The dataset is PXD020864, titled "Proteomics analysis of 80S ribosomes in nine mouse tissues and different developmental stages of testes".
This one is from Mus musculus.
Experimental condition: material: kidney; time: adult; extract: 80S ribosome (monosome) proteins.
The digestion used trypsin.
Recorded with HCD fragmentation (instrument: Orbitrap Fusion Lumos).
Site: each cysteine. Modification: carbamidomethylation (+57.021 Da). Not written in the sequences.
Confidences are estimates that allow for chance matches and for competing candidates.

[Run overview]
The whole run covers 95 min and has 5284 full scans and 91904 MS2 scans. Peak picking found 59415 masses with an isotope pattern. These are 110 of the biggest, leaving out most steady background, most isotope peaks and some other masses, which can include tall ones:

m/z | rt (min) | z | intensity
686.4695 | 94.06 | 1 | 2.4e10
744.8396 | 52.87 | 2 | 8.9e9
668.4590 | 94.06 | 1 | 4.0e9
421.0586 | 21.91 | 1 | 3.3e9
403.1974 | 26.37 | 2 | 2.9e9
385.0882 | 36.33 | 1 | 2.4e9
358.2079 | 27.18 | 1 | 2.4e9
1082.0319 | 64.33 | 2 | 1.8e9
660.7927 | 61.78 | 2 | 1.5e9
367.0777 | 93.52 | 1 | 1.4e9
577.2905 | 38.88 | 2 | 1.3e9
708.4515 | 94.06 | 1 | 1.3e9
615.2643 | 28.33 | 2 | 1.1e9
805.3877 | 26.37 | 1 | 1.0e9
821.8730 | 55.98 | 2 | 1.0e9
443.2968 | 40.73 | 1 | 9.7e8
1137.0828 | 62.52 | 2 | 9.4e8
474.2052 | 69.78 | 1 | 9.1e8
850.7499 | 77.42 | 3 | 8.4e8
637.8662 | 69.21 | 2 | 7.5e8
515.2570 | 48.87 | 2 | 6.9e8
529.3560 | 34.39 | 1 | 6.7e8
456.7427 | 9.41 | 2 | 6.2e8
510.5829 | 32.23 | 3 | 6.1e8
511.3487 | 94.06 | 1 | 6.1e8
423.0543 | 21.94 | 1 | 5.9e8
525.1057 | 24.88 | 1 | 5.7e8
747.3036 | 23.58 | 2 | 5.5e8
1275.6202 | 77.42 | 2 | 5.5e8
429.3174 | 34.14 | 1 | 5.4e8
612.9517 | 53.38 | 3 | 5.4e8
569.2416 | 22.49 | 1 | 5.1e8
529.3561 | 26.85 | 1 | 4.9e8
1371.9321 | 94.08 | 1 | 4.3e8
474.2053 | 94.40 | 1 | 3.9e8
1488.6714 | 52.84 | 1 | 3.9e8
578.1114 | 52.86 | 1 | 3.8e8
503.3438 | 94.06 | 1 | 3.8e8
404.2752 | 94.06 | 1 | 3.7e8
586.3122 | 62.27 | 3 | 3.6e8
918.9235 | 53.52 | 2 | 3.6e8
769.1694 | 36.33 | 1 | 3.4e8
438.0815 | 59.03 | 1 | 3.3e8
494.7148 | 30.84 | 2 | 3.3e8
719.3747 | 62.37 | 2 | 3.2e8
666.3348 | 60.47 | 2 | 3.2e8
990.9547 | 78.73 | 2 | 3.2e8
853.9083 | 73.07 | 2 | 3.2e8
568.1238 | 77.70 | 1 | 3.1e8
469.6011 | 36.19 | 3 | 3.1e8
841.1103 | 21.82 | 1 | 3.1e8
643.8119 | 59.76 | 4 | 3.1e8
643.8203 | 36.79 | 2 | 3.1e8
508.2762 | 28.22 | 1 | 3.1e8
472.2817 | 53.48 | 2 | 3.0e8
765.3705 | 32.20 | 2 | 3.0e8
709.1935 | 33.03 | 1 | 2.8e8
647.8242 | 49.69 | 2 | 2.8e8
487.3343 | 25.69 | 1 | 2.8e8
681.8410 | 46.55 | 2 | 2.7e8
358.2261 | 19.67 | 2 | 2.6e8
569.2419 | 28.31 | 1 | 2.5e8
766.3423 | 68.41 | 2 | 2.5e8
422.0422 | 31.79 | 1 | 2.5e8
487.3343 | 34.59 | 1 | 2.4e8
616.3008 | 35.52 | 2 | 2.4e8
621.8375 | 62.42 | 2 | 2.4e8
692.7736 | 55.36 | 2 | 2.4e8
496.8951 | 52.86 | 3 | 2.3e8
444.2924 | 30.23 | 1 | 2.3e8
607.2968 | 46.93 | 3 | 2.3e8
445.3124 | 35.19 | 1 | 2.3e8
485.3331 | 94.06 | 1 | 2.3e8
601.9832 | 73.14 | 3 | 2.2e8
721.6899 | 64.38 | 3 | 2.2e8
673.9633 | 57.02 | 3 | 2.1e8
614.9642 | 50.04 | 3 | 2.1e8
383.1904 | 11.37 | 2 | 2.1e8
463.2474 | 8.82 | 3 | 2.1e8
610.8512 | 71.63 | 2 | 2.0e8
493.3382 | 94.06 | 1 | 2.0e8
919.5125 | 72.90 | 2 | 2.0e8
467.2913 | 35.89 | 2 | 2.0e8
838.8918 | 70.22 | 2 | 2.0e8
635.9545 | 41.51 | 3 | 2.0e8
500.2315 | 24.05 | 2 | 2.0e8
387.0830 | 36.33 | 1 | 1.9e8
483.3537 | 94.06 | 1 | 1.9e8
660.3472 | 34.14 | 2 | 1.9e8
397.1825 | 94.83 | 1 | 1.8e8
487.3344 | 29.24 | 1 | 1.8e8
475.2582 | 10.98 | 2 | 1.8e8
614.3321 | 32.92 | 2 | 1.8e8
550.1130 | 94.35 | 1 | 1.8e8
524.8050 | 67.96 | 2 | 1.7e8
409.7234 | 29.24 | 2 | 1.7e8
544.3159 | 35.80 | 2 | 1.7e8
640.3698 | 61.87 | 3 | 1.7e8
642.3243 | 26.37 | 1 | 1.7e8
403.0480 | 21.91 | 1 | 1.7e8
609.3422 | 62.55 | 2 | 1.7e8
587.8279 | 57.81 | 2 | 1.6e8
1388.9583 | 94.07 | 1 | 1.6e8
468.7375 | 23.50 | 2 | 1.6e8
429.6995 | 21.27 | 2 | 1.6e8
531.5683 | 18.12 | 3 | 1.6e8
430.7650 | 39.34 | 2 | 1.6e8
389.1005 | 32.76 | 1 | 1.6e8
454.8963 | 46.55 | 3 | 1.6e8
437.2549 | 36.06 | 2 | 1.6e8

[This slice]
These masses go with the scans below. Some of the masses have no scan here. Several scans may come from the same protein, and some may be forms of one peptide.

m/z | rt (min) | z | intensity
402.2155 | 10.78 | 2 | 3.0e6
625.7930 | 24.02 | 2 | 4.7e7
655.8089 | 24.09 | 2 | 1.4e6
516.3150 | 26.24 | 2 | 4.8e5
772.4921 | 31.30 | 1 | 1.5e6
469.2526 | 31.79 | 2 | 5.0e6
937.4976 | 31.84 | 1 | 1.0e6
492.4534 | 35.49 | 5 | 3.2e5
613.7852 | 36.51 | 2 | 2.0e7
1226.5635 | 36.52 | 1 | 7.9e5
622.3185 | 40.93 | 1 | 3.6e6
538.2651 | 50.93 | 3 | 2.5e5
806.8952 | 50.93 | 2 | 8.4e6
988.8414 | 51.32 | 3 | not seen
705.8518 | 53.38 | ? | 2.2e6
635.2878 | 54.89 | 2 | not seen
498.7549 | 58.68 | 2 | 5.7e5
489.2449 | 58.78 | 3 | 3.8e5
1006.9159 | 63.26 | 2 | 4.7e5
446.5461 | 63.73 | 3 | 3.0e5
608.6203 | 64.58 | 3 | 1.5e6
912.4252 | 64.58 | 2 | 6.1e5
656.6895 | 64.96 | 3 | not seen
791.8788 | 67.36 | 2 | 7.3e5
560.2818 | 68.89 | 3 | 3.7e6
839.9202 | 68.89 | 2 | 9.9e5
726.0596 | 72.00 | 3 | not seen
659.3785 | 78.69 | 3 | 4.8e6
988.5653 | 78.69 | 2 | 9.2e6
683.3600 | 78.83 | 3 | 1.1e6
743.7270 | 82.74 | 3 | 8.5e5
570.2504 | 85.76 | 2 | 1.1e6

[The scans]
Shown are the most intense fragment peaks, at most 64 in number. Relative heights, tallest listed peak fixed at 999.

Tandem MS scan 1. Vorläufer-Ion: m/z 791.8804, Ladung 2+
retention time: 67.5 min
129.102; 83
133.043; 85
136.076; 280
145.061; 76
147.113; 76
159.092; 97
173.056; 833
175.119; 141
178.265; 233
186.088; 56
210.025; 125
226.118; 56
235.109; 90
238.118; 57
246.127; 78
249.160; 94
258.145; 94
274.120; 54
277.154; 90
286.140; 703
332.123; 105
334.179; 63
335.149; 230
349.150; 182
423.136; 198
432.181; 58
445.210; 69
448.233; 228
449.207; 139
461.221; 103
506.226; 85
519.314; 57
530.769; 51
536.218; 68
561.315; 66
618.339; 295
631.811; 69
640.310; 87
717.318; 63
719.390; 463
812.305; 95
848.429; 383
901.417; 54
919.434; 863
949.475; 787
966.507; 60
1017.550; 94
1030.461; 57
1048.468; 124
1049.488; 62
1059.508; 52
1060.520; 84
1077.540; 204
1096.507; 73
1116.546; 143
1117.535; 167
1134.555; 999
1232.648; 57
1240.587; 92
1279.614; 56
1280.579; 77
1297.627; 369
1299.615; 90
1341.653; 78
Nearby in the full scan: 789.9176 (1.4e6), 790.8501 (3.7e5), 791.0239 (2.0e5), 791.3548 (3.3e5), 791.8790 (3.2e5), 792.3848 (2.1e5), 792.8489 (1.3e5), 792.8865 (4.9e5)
Peptide call: (+43.01)-EIYGQTETGLICR (highly likely, 90%)
From: Acyl-coenzyme A synthetase ACSM2, mitochondrial (Acsm2, Q8K0L3)
Annotation:
* 133.043 = imm(C(cam))
* 136.076 = imm(Y)
* 145.061 = a1
* 173.056 = b1
* 175.119 = y1
* 186.088 = int GQ
* 246.127 = int IC-CO
* 249.160 = int IY-CO
* 258.145 = a2
* 274.120 = int IC
* 277.154 = int IY
* 286.140 = b2
* 334.179 = int IYG
* 335.149 = y2
* 349.150 = int YGQ
* 448.233 = y3
* 449.207 = b3
* 506.226 = b4
* 561.315 = y4
* 618.339 = y5
* 640.310 = y11-H2O^2
* 717.318 = b6-H2O
* 719.390 = y6
* 848.429 = y7
* 949.475 = y8
* 1060.520 = y9-NH3
* 1077.540 = y9
* 1116.546 = y10-H2O
* 1134.555 = y10
* 1279.614 = y11-H2O
* 1280.579 = y11-NH3
* 1297.627 = y11

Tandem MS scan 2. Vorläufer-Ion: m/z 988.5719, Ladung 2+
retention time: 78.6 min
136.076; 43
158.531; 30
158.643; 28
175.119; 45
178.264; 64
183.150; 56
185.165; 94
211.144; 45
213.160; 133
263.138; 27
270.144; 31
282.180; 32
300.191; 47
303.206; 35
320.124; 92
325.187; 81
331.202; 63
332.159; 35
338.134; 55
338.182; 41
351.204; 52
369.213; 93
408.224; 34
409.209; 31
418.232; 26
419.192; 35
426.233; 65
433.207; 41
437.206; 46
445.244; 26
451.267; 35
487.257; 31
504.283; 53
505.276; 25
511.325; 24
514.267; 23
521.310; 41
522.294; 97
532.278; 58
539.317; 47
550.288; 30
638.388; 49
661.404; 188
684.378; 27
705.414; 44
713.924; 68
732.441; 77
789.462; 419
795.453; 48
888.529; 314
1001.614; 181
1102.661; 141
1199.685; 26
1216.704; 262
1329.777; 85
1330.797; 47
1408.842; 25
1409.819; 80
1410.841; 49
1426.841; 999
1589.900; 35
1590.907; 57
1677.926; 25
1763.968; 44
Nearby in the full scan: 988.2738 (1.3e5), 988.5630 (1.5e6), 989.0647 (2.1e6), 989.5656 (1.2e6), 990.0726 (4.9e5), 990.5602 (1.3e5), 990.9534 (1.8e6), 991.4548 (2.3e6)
Peptide call: VLSSYPINTLVGAPIIYR (highly likely, 90%)
From: Acyl-coenzyme A synthetase ACSM2, mitochondrial (Acsm2, Q8K0L3)
Annotation:
* 136.076 = imm(Y)
* 175.119 = y1
* 183.150 = int PI-CO
* 185.165 = a2
* 211.144 = int PI
* 213.160 = b2
* 282.180 = b3-H2O
* 300.191 = b3
* 320.124 = int SSY-H2O
* 325.187 = int PIN
* 338.134 = int SSY
* 338.182 = y2
* 369.213 = b4-H2O
* 426.233 = int PINT
* 451.267 = y3
* 522.294 = a5
* 532.278 = b5-H2O
* 539.317 = int PINTL
* 550.288 = b5
* 638.388 = int PINTLV
* 661.404 = y5
* 705.414 = y13-NH3^2
* 713.924 = y13^2
* 732.441 = y6
* 789.462 = y7
* 795.453 = y14^2
* 888.529 = y8
* 1001.614 = y9
* 1102.661 = y10
* 1199.685 = y11-NH3
* 1216.704 = y11
* 1329.777 = y12
* 1408.842 = y13-H2O
* 1409.819 = y13-NH3
* 1426.841 = y13
* 1589.900 = y14
* 1590.907 = y14 M+1
* 1763.968 = y16

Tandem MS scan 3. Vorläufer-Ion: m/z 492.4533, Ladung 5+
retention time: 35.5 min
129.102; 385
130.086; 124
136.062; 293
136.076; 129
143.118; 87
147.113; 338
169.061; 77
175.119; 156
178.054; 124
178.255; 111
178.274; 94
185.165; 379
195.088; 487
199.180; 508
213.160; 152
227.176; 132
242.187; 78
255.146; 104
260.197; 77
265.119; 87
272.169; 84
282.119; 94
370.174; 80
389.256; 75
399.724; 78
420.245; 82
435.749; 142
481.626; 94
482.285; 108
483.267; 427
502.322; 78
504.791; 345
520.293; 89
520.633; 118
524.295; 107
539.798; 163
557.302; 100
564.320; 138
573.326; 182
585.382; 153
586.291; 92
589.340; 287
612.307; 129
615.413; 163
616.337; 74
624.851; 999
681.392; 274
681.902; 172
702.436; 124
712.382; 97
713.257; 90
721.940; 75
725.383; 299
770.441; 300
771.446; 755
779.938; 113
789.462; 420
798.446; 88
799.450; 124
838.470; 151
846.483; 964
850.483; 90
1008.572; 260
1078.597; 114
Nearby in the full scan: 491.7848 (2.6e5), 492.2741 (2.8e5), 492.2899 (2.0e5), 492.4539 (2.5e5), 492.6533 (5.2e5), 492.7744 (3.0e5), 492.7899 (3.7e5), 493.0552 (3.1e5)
Peptide call: VQGHDYEAGGSVIHPLNLHMKR (highly likely, 90%)
From: Prenylcysteine oxidase 1 (Pcyox1, Q9CQF9)
Annotation:
* 136.076 = imm(Y)
* 175.119 = y1
* 399.724 = y6^2
* 420.245 = y10^3
* 482.285 = y12^3
* 504.791 = y8^2
* 520.293 = y14^3
* 573.326 = y9^2
* 725.383 = y19^3
* 779.938 = y14^2
* 798.446 = y6
* 1008.572 = y8
Probable second peptide in the scan: HGSLGFLPR (2+), giving b2 195.088, b3 282.119, y6 702.436, b7 712.382, y7 789.462, y8 846.483

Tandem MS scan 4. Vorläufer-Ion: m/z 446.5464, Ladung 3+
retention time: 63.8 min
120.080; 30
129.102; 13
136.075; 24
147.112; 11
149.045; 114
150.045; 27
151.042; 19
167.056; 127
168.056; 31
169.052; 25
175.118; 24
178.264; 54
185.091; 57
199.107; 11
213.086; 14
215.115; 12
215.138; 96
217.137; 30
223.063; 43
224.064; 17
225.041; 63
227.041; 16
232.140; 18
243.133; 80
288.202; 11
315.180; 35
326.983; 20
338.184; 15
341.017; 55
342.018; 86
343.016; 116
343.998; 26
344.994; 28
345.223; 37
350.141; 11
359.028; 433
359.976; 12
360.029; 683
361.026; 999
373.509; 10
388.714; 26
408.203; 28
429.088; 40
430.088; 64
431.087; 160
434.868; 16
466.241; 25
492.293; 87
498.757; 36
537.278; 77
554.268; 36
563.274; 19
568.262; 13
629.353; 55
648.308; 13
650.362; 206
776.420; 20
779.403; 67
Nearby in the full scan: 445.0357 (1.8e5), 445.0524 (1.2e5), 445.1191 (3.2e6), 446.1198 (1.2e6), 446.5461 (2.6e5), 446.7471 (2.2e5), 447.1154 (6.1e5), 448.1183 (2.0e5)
Peptide call: DPEGYFHFIGR (highly likely, 90%)
From: Acyl-coenzyme A synthetase ACSM2, mitochondrial (Acsm2, Q8K0L3)
Annotation:
* 120.080 = imm(F)
* 136.075 = imm(Y)
* 175.118 = y1
* 185.091 = a2
* 213.086 = b2
* 215.115 = y2-NH3
* 232.140 = y2
* 315.180 = y5^2
* 345.223 = y3
* 388.714 = y6^2
* 408.203 = y10^3
* 492.293 = y4
* 498.757 = y8^2
* 554.268 = y9-H2O^2
* 563.274 = y9^2
* 629.353 = y5
* 776.420 = y6

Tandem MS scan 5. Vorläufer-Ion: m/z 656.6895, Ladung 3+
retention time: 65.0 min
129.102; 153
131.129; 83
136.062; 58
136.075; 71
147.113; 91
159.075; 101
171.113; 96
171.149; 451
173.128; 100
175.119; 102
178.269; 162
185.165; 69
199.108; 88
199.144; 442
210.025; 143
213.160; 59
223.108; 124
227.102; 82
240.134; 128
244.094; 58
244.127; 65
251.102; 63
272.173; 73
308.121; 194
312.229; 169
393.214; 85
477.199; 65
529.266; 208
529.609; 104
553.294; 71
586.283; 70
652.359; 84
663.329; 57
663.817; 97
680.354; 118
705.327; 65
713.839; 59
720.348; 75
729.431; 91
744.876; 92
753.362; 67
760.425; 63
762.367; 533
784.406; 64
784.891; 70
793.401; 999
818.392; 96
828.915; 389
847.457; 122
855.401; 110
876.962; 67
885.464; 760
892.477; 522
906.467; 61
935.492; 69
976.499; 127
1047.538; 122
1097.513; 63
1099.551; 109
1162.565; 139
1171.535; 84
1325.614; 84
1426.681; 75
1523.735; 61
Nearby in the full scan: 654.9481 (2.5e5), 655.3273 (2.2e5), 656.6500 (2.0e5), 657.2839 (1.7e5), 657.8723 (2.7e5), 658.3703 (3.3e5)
Peptide call: VVLAPEFLSHDRDQLTK (almost certain, 99%)
From: Acyl-coenzyme A synthetase ACSM2, mitochondrial (Acsm2, Q8K0L3)
Annotation:
* 129.102 = y1-H2O
* 147.113 = y1
* 171.149 = a2
* 185.165 = int VL-CO
* 199.108 = int PE-CO
* 199.144 = b2
* 213.160 = int VL
* 227.102 = int PE
* 244.094 = int DQ
* 312.229 = b3
* 680.354 = y11^2
* 744.876 = y12^2
* 760.425 = y6
* 784.891 = y13-NH3^2
* 793.401 = y13^2
* 828.915 = y14^2
* 885.464 = y15^2
* 1099.551 = y9

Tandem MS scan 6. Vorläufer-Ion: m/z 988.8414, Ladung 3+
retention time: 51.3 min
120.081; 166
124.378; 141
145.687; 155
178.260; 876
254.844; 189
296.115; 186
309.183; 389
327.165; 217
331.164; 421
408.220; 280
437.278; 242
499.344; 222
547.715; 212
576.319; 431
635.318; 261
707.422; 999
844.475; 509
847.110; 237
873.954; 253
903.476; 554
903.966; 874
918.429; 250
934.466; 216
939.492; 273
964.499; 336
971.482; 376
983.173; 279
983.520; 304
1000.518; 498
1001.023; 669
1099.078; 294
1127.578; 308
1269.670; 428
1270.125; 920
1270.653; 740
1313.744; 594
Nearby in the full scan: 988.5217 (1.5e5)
Peptide call: VPTQPTSGPVPTTQ(+0.98)IQEASAEHPPAVAPR (less likely, 25%); else VPTQPTSGPVPTTQIQ(+0.98)EASAEHPPAVAPR (less likely, 25%); else another sequence or form (about even, 50%)
From: NADH:ubiquinone oxidoreductase core subunit V3 (Ndufv3, Q3U422), if the peptide is right
Annotation for the leading candidate:
* 327.165 = int PTQ
* 408.220 = b4-H2O
* 707.422 = y7
* 844.475 = y8
* 964.499 = b10
* 983.173 = parent-NH3^3
* 1001.023 = y19^2
* 1099.078 = y21^2
* 1127.578 = y22^2
* 1270.125 = y25^2

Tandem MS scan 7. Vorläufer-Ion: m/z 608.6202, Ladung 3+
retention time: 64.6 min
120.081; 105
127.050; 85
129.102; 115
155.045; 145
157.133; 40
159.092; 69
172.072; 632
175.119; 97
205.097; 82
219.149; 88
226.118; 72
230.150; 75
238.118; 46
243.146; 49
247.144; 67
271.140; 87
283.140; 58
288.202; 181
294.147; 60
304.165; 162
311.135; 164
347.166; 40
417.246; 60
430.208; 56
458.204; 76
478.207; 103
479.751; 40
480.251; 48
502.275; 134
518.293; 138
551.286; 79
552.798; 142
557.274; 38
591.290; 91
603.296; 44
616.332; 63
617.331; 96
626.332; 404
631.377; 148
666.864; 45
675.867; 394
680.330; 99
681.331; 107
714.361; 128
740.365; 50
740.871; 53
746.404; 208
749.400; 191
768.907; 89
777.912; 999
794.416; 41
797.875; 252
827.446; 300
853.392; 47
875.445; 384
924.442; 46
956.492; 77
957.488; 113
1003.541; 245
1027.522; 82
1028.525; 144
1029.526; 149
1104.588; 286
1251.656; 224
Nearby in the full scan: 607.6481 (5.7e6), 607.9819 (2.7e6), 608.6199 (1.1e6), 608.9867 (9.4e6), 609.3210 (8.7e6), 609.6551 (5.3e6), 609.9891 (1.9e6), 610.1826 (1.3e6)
Peptide call: TQDNIRGDFWLMGDR (highly likely, 90%)
From: Acyl-coenzyme A synthetase ACSM2, mitochondrial (Acsm2, Q8K0L3)
Annotation:
* 120.081 = imm(F)
* 159.092 = imm(W)
* 175.119 = y1
* 347.166 = y3
* 478.207 = y4
* 591.290 = y5
* 740.365 = y12^2
* 740.871 = y12^2 M+1
* 797.875 = y13^2
* 853.392 = y14-NH3^2
* 924.442 = y7
Probable second peptide in the scan: GNVGFVFTKEDLTEIR (3+), giving b2 172.072, b3 271.140, y2 288.202, y3 417.246, y4 518.293, y5 631.377, y6 746.404, y7 875.445, y8 1003.541, y9 1104.588, y10 1251.656

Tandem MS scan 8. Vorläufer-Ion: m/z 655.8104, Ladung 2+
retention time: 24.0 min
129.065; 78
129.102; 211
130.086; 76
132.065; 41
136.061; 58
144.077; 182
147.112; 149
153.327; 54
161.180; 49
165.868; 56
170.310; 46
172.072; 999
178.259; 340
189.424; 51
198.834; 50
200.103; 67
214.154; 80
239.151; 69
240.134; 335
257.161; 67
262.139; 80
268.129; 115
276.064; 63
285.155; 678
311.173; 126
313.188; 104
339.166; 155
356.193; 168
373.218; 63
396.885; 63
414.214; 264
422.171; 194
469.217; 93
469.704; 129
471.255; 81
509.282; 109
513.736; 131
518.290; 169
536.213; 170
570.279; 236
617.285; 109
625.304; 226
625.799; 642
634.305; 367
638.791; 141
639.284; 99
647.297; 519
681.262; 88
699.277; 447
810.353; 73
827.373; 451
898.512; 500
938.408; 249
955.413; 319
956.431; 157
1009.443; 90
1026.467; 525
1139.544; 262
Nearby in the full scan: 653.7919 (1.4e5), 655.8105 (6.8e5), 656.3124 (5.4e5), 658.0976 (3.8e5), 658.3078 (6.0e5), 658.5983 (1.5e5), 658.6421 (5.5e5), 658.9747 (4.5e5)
Peptide call: (+43.01)-QLAQKYNCDK (highly likely, 90%)
From: Ubiquitin-ribosomal protein eL40 fusion protein (Uba52, P62984)
Annotation:
* 129.102 = y1-H2O
* 130.086 = y1-NH3
* 144.077 = a1
* 147.112 = y1
* 172.072 = b1
* 200.103 = int AQ
* 257.161 = a2
* 262.139 = y2
* 268.129 = b2-NH3
* 276.064 = int CD
* 285.155 = b2
* 313.188 = int LAQ
* 339.166 = b3-NH3
* 356.193 = b3
* 422.171 = y3
* 469.217 = y7-H2O^2
* 469.704 = y7-NH3^2
* 513.736 = y8^2
* 536.213 = y4
* 570.279 = y9^2
* 647.297 = parent-NH3^2
* 681.262 = y5-H2O
* 699.277 = y5
* 827.373 = y6
* 938.408 = y7-NH3
* 1009.443 = y8-NH3
* 1026.467 = y8
* 1139.544 = y9

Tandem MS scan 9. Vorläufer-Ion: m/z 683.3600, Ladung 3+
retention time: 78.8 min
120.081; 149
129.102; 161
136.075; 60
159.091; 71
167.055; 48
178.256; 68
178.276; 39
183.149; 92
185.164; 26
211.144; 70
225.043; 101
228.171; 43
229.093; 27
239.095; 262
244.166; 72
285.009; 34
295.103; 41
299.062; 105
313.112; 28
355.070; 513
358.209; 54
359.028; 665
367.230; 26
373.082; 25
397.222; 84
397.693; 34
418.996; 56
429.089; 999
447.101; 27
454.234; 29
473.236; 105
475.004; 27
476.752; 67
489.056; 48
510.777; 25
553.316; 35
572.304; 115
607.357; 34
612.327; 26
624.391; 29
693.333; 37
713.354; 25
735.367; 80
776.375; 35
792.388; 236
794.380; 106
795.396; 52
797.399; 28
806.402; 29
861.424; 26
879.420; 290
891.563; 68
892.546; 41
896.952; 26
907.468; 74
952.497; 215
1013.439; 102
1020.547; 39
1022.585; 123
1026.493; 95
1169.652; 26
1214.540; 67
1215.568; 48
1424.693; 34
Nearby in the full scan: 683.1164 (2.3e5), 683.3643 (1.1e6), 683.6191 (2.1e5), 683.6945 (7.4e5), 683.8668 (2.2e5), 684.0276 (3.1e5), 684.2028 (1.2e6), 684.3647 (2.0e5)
Peptide call: VKPIWPIGMFSGYVDNPK (almost certain, 99%)
From: Acyl-coenzyme A synthetase ACSM2, mitochondrial (Acsm2, Q8K0L3)
Annotation:
* 120.081 = imm(F)
* 129.102 = y1-H2O
* 136.075 = imm(Y)
* 159.091 = imm(W)
* 211.144 = b2-NH3
* 228.171 = b2
* 244.166 = y2
* 358.209 = y3
* 397.222 = int PIW
* 473.236 = y4
* 572.304 = y5
* 607.357 = b5-NH3
* 624.391 = b5
* 735.367 = y6
* 792.388 = y7
* 879.420 = y8
* 1022.585 = b9
* 1026.493 = y9
* 1169.652 = b10
* 1424.693 = y13

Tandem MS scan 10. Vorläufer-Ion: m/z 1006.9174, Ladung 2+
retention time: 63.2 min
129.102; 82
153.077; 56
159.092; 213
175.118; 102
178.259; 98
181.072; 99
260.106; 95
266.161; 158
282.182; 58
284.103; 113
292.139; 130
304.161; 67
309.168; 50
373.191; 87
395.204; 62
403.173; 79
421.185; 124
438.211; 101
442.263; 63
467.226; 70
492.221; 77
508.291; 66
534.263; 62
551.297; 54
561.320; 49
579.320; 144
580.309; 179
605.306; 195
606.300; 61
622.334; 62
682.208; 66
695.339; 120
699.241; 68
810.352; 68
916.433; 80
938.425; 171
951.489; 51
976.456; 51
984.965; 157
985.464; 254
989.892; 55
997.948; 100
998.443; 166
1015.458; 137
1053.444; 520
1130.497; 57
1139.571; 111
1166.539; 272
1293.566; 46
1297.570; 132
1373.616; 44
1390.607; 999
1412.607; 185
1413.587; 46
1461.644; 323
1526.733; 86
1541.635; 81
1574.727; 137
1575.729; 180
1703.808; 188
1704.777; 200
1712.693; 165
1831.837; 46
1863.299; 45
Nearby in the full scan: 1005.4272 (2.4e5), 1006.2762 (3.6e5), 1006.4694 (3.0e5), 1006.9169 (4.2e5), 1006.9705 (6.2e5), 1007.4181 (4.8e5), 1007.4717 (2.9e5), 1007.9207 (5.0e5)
Peptide call: WNGNEDMIDQDDLYER (almost certain, 99%)
From: Prenylcysteine oxidase 1 (Pcyox1, Q9CQF9)
Annotation:
* 159.092 = imm(W)
* 175.118 = y1
* 284.103 = b2-NH3
* 304.161 = y2
* 467.226 = y3
* 580.309 = y4
* 695.339 = y5
* 699.241 = b6-NH3
* 810.352 = y6
* 938.425 = y7
* 1053.444 = y8
* 1166.539 = y9
* 1297.570 = y10
* 1412.607 = y11
* 1541.635 = y12
* 1712.693 = y14

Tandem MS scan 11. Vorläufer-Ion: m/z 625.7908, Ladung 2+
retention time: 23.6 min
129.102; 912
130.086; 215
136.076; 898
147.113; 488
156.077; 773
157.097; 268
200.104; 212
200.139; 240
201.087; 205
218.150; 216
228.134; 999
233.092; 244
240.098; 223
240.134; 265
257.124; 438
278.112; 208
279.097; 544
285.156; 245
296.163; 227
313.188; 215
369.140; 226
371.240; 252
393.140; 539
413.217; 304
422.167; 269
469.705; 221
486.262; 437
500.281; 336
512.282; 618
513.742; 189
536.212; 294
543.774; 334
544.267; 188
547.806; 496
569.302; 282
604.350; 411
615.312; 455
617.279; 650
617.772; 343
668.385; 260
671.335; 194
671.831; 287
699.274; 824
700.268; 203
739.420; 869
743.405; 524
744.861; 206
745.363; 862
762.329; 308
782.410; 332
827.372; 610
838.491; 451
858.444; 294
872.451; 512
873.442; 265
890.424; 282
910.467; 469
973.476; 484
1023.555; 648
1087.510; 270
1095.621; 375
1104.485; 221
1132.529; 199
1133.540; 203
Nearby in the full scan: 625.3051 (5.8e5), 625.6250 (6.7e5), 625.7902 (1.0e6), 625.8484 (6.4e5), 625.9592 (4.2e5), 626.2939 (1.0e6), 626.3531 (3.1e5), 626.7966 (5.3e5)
Peptide call: QLAQ(-17.03)KYNCDK (less likely, 35%); else Q(-17.03)LAQKYNCDK (less likely, 5%); else another sequence or form (about even, 60%)
From: Ubiquitin-ribosomal protein eL40 fusion protein (Uba52, P62984), if the peptide is right
Annotation for the leading candidate:
* 129.102 = y1-H2O
* 130.086 = y1-NH3
* 136.076 = imm(Y)
* 147.113 = y1
* 296.163 = b3-NH3
* 313.188 = b3
* 422.167 = y3
* 469.705 = y7^2
* 536.212 = y4
* 617.279 = parent-NH3^2
* 699.274 = y5
* 827.372 = y6
* 1104.485 = b9

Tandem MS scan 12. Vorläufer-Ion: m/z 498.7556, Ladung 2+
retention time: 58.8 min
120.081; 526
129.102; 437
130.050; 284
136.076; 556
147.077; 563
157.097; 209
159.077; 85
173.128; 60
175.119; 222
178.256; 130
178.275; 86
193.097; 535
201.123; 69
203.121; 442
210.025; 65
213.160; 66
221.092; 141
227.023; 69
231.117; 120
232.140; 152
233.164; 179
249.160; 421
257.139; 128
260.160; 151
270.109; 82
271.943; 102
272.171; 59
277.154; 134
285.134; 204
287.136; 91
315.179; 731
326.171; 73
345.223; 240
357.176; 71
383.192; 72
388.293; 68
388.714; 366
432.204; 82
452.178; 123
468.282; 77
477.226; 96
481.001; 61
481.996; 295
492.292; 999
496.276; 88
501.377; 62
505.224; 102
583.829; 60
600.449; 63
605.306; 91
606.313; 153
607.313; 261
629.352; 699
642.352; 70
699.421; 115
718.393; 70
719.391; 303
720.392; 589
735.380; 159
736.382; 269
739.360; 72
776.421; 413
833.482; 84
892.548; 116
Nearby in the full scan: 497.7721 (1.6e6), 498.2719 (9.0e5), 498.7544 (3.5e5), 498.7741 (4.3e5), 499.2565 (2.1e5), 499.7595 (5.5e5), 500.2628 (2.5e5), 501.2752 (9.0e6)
Against scan 4, this peptide measures about 341.12 Da lighter. The peaks in common include that scan's y1, y2, y3, y4, y5, y5^2, y6 and y6^2.
Peptide call: GYFHFIGR (almost certain, 99%)
From: Acyl-coenzyme A synthetase ACSM2, mitochondrial (Acsm2, Q8K0L3)
Annotation:
* 120.081 = imm(F)
* 136.076 = imm(Y)
* 175.119 = y1
* 193.097 = a2
* 221.092 = b2
* 232.140 = y2
* 257.139 = int FH-CO
* 285.134 = int FH
* 315.179 = y5^2
* 345.223 = y3
* 383.192 = b6^2
* 388.714 = y6^2
* 432.204 = int FHF
* 477.226 = a4
* 492.292 = y4
* 505.224 = b4
* 629.352 = y5
* 776.421 = y6

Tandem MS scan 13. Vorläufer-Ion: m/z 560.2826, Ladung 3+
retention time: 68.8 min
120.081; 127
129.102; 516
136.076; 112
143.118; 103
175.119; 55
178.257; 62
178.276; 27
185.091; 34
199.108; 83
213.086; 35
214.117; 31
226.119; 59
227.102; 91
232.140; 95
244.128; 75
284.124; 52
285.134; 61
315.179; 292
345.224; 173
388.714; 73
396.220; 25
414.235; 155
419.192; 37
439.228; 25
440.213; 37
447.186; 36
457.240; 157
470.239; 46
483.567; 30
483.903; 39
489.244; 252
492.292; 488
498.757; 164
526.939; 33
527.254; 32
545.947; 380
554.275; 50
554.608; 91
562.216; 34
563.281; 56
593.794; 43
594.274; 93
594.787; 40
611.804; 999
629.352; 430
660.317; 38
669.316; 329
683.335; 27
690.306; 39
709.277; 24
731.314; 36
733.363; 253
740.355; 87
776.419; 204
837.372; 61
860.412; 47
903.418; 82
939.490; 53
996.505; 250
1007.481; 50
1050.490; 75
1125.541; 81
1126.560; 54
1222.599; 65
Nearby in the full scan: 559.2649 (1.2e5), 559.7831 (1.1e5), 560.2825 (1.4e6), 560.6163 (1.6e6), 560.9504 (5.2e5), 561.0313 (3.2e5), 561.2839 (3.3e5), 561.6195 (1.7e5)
Against scan 4, this peptide measures about 341.21 Da heavier. Recurring here: that scan's y3, y4, y5, y5^2, y6, y6^2, y8^2 and y9^2.
Peptide call: (+43.01)-GIKDPEGYFHFIGR (highly likely, 85%); else another sequence or form (less likely, 15%)
From: Acyl-coenzyme A synthetase ACSM2, mitochondrial (Acsm2, Q8K0L3)
Annotation:
* 120.081 = imm(F)
* 136.076 = imm(Y)
* 175.119 = y1
* 185.091 = int DP-CO
* 199.108 = int PE-CO
* 213.086 = int DP
* 214.117 = b2
* 227.102 = int PE
* 232.140 = y2
* 244.128 = int KD
* 284.124 = int PEG
* 285.134 = int FH
* 315.179 = y5^2
* 345.224 = y3
* 388.714 = y6^2
* 439.228 = b4-H2O
* 440.213 = b4-NH3
* 447.186 = int PEGY
* 457.240 = b4
* 489.244 = y12^3
* 492.292 = y4
* 498.757 = y8^2
* 526.939 = y13^3
* 554.275 = parent-H2O^3
* 554.608 = parent-NH3^3
* 563.281 = y9^2
* 594.274 = b10^2
* 611.804 = y10^2
* 629.352 = y5
* 660.317 = y11-H2O^2
* 669.316 = y11^2
* 683.335 = b6
* 731.314 = int PEGYFH
* 733.363 = y12^2
* 740.355 = b7
* 776.419 = y6
* 903.418 = b8
* 939.490 = y7
* 996.505 = y8
* 1050.490 = b9
* 1125.541 = y9
* 1222.599 = y10

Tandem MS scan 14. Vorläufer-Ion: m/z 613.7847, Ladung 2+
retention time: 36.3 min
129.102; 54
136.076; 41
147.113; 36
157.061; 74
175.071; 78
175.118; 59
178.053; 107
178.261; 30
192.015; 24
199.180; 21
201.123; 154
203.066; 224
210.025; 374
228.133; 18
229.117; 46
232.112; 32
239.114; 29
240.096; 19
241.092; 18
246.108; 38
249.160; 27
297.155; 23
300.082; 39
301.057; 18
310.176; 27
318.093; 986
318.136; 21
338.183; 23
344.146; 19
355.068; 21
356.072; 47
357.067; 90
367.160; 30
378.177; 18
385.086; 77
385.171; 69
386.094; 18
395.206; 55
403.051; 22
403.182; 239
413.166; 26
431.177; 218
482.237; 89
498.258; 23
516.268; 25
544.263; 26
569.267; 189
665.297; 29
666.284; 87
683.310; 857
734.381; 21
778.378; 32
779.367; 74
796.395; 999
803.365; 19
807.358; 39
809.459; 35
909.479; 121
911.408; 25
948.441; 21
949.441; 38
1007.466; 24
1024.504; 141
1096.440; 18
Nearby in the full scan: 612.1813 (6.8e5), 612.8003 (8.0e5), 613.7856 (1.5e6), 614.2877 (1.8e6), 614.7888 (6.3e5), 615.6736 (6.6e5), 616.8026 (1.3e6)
Peptide call: SDDIINSSGYR (almost certain, 99%)
From: Acyl-coenzyme A synthetase ACSM2, mitochondrial (Acsm2, Q8K0L3)
Annotation:
* 136.076 = imm(Y)
* 175.071 = a2
* 175.118 = y1
* 201.123 = int DI-CO
* 203.066 = b2
* 228.133 = int IN
* 229.117 = int DI
* 300.082 = b3-H2O
* 318.093 = b3
* 338.183 = y2
* 344.146 = int DDI
* 378.177 = y3-NH3
* 395.206 = y3
* 403.182 = a4
* 413.166 = b4-H2O
* 431.177 = b4
* 482.237 = y4
* 516.268 = a5
* 544.263 = b5
* 569.267 = y5
* 665.297 = y6-H2O
* 666.284 = y6-NH3
* 683.310 = y6
* 778.378 = y7-H2O
* 779.367 = y7-NH3
* 796.395 = y7
* 909.479 = y8
* 1024.504 = y9

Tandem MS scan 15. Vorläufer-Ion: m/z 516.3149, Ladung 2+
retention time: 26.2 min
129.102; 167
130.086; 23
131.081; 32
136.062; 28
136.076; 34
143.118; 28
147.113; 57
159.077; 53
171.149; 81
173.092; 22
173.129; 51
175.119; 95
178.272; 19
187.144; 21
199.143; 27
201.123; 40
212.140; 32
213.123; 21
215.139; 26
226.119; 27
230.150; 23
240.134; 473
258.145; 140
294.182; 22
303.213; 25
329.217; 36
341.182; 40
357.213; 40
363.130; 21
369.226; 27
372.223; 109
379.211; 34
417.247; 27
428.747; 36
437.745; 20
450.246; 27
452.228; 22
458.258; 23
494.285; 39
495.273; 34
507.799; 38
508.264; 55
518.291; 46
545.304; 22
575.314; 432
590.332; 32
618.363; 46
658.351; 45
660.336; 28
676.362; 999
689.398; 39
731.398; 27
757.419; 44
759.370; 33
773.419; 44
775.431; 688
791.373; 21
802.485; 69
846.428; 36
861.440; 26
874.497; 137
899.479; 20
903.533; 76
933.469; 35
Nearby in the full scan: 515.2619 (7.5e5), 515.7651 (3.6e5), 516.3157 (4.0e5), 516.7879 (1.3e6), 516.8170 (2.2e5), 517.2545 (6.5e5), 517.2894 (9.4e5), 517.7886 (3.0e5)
Peptide call: KTLVAFPQK (highly likely, 90%)
From: NADH:ubiquinone oxidoreductase core subunit V3 (Ndufv3, Q3U422)
Annotation:
* 129.102 = y1-H2O
* 130.086 = y1-NH3
* 147.113 = y1
* 212.140 = b2-H2O
* 213.123 = b2-NH3
* 230.150 = b2
* 258.145 = y2-NH3
* 372.223 = y3
* 507.799 = parent-NH3^2
* 590.332 = y5
* 689.398 = y6
* 802.485 = y7
* 903.533 = y8
Probable second peptide in the scan: GTVVTGTLER (2+), giving b2 159.077, y1 175.119, b4 357.213, y3 417.247, b5 458.258, y4 518.291, y5 575.314, y6 676.362, y7 775.431, y8 874.497

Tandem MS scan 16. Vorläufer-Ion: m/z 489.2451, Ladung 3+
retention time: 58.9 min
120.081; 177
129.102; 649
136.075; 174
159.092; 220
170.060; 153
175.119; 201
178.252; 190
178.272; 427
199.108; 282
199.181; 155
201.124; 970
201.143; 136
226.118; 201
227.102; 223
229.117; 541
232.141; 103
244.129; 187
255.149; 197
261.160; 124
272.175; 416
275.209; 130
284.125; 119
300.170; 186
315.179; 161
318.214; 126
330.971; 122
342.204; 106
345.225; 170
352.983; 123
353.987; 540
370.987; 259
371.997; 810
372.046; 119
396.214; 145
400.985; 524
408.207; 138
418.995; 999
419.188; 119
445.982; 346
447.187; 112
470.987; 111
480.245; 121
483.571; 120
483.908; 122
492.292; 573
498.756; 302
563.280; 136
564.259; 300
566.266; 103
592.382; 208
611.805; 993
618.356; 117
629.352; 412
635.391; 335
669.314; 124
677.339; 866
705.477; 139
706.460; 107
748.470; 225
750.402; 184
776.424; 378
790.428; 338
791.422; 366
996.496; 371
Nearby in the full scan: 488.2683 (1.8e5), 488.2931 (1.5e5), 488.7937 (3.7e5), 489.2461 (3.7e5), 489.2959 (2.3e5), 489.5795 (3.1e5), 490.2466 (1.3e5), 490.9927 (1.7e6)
Relative to scan 4, this peptide measures about 128.10 Da heavier. Recurring here: scan 4's y3, y4, y5, y5^2, y6, y8^2, y9^2 and y10^3.
Peptide call: KDPEGYFHFIGR (almost certain, 99%)
From: Acyl-coenzyme A synthetase ACSM2, mitochondrial (Acsm2, Q8K0L3)
Annotation:
* 120.081 = imm(F)
* 136.075 = imm(Y)
* 175.119 = y1
* 226.118 = b2-H2O
* 227.102 = b2-NH3
* 232.141 = y2
* 244.129 = b2
* 284.125 = int PEG
* 315.179 = y5^2
* 345.225 = y3
* 408.207 = y10^3
* 419.188 = b7^2
* 447.187 = int PEGY
* 483.571 = parent-NH3^3
* 483.908 = parent-NH3^3 M+1
* 492.292 = y4
* 498.756 = y8^2
* 563.280 = y9^2
* 611.805 = y10^2
* 629.352 = y5
* 669.314 = y11^2
* 776.424 = y6
* 996.496 = y8

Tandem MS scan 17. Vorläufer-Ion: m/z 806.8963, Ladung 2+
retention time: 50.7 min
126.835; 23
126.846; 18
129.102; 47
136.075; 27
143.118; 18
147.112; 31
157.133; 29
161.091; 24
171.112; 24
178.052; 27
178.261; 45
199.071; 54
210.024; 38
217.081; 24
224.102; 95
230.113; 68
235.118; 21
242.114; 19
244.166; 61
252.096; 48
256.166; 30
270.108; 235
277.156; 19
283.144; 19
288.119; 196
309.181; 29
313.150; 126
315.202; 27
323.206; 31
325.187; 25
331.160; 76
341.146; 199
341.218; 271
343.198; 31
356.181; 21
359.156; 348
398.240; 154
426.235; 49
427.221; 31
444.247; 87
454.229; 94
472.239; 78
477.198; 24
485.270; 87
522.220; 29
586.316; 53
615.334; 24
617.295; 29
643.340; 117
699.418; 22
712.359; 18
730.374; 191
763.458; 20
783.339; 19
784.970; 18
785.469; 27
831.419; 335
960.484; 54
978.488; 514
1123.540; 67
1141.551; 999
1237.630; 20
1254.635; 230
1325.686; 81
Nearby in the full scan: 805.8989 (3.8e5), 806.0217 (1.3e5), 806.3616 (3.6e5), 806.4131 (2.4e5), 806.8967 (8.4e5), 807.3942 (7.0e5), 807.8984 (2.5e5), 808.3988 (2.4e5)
Peptide call: ESAAIYFTSGTSGPPK (almost certain, 99%)
From: Acyl-coenzyme A synthetase ACSM2, mitochondrial (Acsm2, Q8K0L3)
Annotation:
* 129.102 = y1-H2O
* 136.075 = imm(Y)
* 147.112 = y1
* 199.071 = b2-H2O
* 217.081 = b2
* 224.102 = int SGP-H2O
* 230.113 = int SAA
* 242.114 = int SGP
* 244.166 = y2
* 256.166 = int AAI
* 270.108 = b3-H2O
* 277.156 = int IY
* 288.119 = b3
* 323.206 = y3-H2O
* 331.160 = a4
* 341.146 = b4-H2O
* 341.218 = y3
* 343.198 = int SAAI
* 359.156 = b4
* 398.240 = y4
* 444.247 = a5
* 454.229 = b5-H2O
* 472.239 = b5
* 485.270 = y5
* 586.316 = y6
* 617.295 = b6-H2O
* 643.340 = y7
* 712.359 = y8-H2O
* 730.374 = y8
* 831.419 = y9
* 960.484 = y10-H2O
* 978.488 = y10
* 1123.540 = y11-H2O
* 1141.551 = y11
* 1254.635 = y12

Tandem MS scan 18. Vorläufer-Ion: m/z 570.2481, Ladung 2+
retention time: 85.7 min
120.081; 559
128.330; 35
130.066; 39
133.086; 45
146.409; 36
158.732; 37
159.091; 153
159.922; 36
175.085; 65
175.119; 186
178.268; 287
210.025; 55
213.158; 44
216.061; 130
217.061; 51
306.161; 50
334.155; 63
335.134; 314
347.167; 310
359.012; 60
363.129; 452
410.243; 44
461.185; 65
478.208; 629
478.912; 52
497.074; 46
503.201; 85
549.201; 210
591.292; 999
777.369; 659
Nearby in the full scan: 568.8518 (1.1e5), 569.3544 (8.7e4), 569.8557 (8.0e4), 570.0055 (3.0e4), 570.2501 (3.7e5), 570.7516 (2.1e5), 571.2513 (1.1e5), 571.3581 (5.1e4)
Against scan 7, the neutral mass is about 684.36 Da lighter. Recurring here: scan 7's y1, y3, y4 and y5.
Peptide call: (+43.01)-GDFWLMGDR (highly likely, 90%)
From: Acyl-coenzyme A synthetase ACSM2, mitochondrial (Acsm2, Q8K0L3)
Annotation:
* 120.081 = imm(F)
* 159.091 = imm(W)
* 175.119 = y1
* 216.061 = b2
* 306.161 = int FW-CO
* 334.155 = int FW
* 335.134 = a3
* 347.167 = y3
* 363.129 = b3
* 461.185 = y4-NH3
* 478.208 = y4
* 591.292 = y5
* 777.369 = y6

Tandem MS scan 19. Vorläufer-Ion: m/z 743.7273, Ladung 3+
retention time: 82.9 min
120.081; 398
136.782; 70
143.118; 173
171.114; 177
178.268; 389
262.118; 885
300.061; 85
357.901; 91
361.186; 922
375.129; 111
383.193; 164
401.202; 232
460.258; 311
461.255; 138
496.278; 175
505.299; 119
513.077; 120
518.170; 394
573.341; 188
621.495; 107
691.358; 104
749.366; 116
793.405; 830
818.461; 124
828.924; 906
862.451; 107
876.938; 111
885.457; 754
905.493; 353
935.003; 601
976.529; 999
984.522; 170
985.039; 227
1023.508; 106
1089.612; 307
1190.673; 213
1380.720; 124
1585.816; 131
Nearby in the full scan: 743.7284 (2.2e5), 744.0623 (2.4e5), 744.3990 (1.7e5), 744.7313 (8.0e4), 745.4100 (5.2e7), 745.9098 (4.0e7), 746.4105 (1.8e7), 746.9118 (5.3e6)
Peptide call: (+43.01)-AFVVLAPEFLSHDRDQLTK (less likely, 35%); else another sequence or form (more likely than not, 65%)
From: Acyl-coenzyme A synthetase ACSM2, mitochondrial (Acsm2, Q8K0L3), if the peptide is right
Annotation:
* 120.081 = imm(F)
* 262.118 = b2
* 361.186 = b3
* 460.258 = b4
* 573.341 = b5
* 793.405 = y13^2
* 828.924 = y14^2
* 876.938 = y15-NH3^2
* 885.457 = y15^2
* 935.003 = y16^2
* 984.522 = y17^2
* 1585.816 = y13

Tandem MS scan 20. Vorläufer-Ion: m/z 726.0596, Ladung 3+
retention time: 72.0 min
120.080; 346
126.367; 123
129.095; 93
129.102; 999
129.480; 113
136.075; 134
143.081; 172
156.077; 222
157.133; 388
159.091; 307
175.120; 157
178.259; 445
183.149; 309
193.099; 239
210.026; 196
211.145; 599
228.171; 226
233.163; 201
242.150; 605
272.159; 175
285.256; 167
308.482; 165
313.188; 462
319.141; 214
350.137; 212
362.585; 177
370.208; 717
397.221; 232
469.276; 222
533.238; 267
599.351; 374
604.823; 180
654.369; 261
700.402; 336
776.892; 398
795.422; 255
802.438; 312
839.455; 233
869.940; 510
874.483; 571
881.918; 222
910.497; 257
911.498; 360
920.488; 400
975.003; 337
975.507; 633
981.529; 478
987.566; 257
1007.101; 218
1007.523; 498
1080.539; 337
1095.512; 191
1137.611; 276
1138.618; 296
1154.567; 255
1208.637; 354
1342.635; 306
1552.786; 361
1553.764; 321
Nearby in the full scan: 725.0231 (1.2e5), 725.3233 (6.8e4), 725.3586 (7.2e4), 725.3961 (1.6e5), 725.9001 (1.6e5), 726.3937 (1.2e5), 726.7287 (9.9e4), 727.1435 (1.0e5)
Relative to scan 9, this peptide measures about 128.10 Da heavier. Recurring here: that scan's b2. Shifted by that mass: scan 9's y5 to 700.402 (y6 here), y7 to 920.488 (y8 here), y8 to 1007.523 (y9 here), y9 to 1154.567 (y10 here), y13 to 1552.786 (y14 here).
Peptide call: VKPIWPIGMFSGYVDNPKK (highly likely, 90%)
From: Acyl-coenzyme A synthetase ACSM2, mitochondrial (Acsm2, Q8K0L3)
Annotation:
* 120.080 = imm(F)
* 129.102 = y1-H2O
* 136.075 = imm(Y)
* 159.091 = imm(W)
* 211.145 = b2-NH3
* 228.171 = b2
* 397.221 = int PIW
* 469.276 = y4-NH3
* 700.402 = y6
* 776.892 = y14^2
* 869.940 = y15^2
* 920.488 = y8
* 975.003 = y17^2
* 975.507 = y17^2 M+1
* 1007.523 = y9
* 1154.567 = y10
* 1342.635 = y12
* 1552.786 = y14

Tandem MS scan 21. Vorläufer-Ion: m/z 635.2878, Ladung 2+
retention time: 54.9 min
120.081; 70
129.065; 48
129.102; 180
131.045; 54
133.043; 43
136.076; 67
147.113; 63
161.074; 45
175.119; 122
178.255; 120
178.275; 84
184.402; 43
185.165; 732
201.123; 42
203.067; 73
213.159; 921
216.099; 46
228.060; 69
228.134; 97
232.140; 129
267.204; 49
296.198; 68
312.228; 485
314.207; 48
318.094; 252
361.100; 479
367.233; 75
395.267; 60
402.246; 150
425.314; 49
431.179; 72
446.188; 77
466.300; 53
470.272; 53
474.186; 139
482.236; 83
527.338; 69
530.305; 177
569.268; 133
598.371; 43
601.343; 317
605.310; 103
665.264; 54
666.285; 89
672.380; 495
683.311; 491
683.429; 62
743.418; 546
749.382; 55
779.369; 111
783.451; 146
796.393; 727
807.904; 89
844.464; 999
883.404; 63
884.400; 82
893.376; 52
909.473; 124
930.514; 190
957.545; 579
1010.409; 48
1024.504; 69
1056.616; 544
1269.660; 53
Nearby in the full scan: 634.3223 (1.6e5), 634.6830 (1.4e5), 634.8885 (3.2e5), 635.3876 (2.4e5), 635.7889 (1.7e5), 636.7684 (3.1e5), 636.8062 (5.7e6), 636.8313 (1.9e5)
Relative to scan 14, the neutral mass is about 43.01 Da heavier. Recurring here: that scan's y1, y4, y5, y6, y7, y8 and y9. Shifted by that mass: that scan's b3 to 361.100, b4 to 474.186.
Peptide call: (+43.01)-SDDIINSSGYR (highly likely, 90%)
From: Acyl-coenzyme A synthetase ACSM2, mitochondrial (Acsm2, Q8K0L3)
Annotation:
* 131.045 = b1
* 136.076 = imm(Y)
* 175.119 = y1
* 228.060 = b2-H2O
* 361.100 = b3
* 446.188 = a4
* 474.186 = b4
* 482.236 = y4
* 569.268 = y5
* 666.285 = y6-NH3
* 683.311 = y6
* 779.369 = y7-NH3
* 796.393 = y7
* 909.473 = y8
* 1024.504 = y9

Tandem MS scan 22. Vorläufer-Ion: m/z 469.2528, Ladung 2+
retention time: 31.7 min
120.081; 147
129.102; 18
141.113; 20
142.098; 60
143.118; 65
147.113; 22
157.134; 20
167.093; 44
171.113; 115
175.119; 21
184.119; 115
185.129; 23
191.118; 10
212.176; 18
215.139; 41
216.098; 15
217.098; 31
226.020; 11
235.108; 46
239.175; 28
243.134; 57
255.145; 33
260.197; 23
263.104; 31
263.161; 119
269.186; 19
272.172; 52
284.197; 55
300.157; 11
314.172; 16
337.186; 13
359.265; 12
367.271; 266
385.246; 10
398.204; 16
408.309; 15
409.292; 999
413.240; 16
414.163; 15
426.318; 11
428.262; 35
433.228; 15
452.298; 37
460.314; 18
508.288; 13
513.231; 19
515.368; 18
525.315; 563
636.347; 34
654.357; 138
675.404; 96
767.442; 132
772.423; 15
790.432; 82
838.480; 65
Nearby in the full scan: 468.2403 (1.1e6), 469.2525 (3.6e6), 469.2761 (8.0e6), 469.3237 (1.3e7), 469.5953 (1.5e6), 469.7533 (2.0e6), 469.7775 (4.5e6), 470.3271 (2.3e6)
Peptide call: FDSQTVLK (highly likely, 90%)
From: Acyl-coenzyme A synthetase ACSM2, mitochondrial (Acsm2, Q8K0L3)
Annotation:
* 120.081 = imm(F)
* 129.102 = y1-H2O
* 147.113 = y1
* 235.108 = a2
* 260.197 = y2
* 263.104 = b2
* 359.265 = y3
* 460.314 = y4
* 675.404 = y6
* 772.423 = y7-H2O
* 790.432 = y7
Probable second peptide in the scan: VAIEPGVPR (2+), giving b2 171.113, y1 175.119, y2 272.172, b3 284.197, b4 413.240, y4 428.262, y5 525.315, y6 654.357, y7 767.442, y8 838.480

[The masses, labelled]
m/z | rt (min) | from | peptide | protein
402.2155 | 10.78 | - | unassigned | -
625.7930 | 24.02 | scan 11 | QLAQ(-17.03)KYNCDK (only a guess) | Uba52, if the peptide is right
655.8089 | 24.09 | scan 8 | (+43.01)-QLAQKYNCDK | Uba52
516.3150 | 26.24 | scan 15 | KTLVAFPQK | Ndufv3
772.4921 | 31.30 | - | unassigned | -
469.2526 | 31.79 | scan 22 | FDSQTVLK | Acsm2
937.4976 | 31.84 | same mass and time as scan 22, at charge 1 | FDSQTVLK | Acsm2
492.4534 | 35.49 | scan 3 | VQGHDYEAGGSVIHPLNLHMKR | Pcyox1
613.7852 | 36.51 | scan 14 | SDDIINSSGYR | Acsm2
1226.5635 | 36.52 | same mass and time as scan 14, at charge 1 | SDDIINSSGYR | Acsm2
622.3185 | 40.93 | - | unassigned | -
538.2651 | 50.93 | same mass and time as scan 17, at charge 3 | ESAAIYFTSGTSGPPK | Acsm2
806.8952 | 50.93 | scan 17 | ESAAIYFTSGTSGPPK | Acsm2
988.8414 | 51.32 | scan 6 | VPTQPTSGPVPTTQ(+0.98)IQEASAEHPPAVAPR (only a guess) | Ndufv3, if the peptide is right
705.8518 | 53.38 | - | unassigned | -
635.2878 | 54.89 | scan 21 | (+43.01)-SDDIINSSGYR | Acsm2
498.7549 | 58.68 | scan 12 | GYFHFIGR | Acsm2
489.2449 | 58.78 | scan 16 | KDPEGYFHFIGR | Acsm2
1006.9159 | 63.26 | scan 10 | WNGNEDMIDQDDLYER | Pcyox1
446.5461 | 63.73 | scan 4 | DPEGYFHFIGR | Acsm2
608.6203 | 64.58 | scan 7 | TQDNIRGDFWLMGDR | Acsm2
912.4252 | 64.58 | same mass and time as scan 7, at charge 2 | TQDNIRGDFWLMGDR | Acsm2
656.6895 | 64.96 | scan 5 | VVLAPEFLSHDRDQLTK | Acsm2
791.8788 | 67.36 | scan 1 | (+43.01)-EIYGQTETGLICR | Acsm2
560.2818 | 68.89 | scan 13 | (+43.01)-GIKDPEGYFHFIGR | Acsm2
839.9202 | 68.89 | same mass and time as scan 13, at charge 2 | (+43.01)-GIKDPEGYFHFIGR | Acsm2
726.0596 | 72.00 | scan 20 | VKPIWPIGMFSGYVDNPKK | Acsm2
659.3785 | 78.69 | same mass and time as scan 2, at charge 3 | VLSSYPINTLVGAPIIYR | Acsm2
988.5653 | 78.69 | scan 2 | VLSSYPINTLVGAPIIYR | Acsm2
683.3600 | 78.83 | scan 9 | VKPIWPIGMFSGYVDNPK | Acsm2
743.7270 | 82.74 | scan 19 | (+43.01)-AFVVLAPEFLSHDRDQLTK (only a guess) | Acsm2, if the peptide is right
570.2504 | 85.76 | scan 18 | (+43.01)-GDFWLMGDR | Acsm2

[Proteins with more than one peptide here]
- Scans 1, 2, 4, 5, 7, 9, 12, 13, 14, 16, 17, 18, 20, 21 and 22: 14 peptides of Acyl-coenzyme A synthetase ACSM2, mitochondrial (Acsm2, Q8K0L3). These scans cover residues 214-229, 292-317, 360-372, 415-473 and 510-526 of its 575 residues. Scan 19 may belong here too.
- Scans 3 and 10: 2 peptides of Prenylcysteine oxidase 1 (Pcyox1, Q9CQF9). These scans cover residues 80-101 and 485-500 of its 505 residues.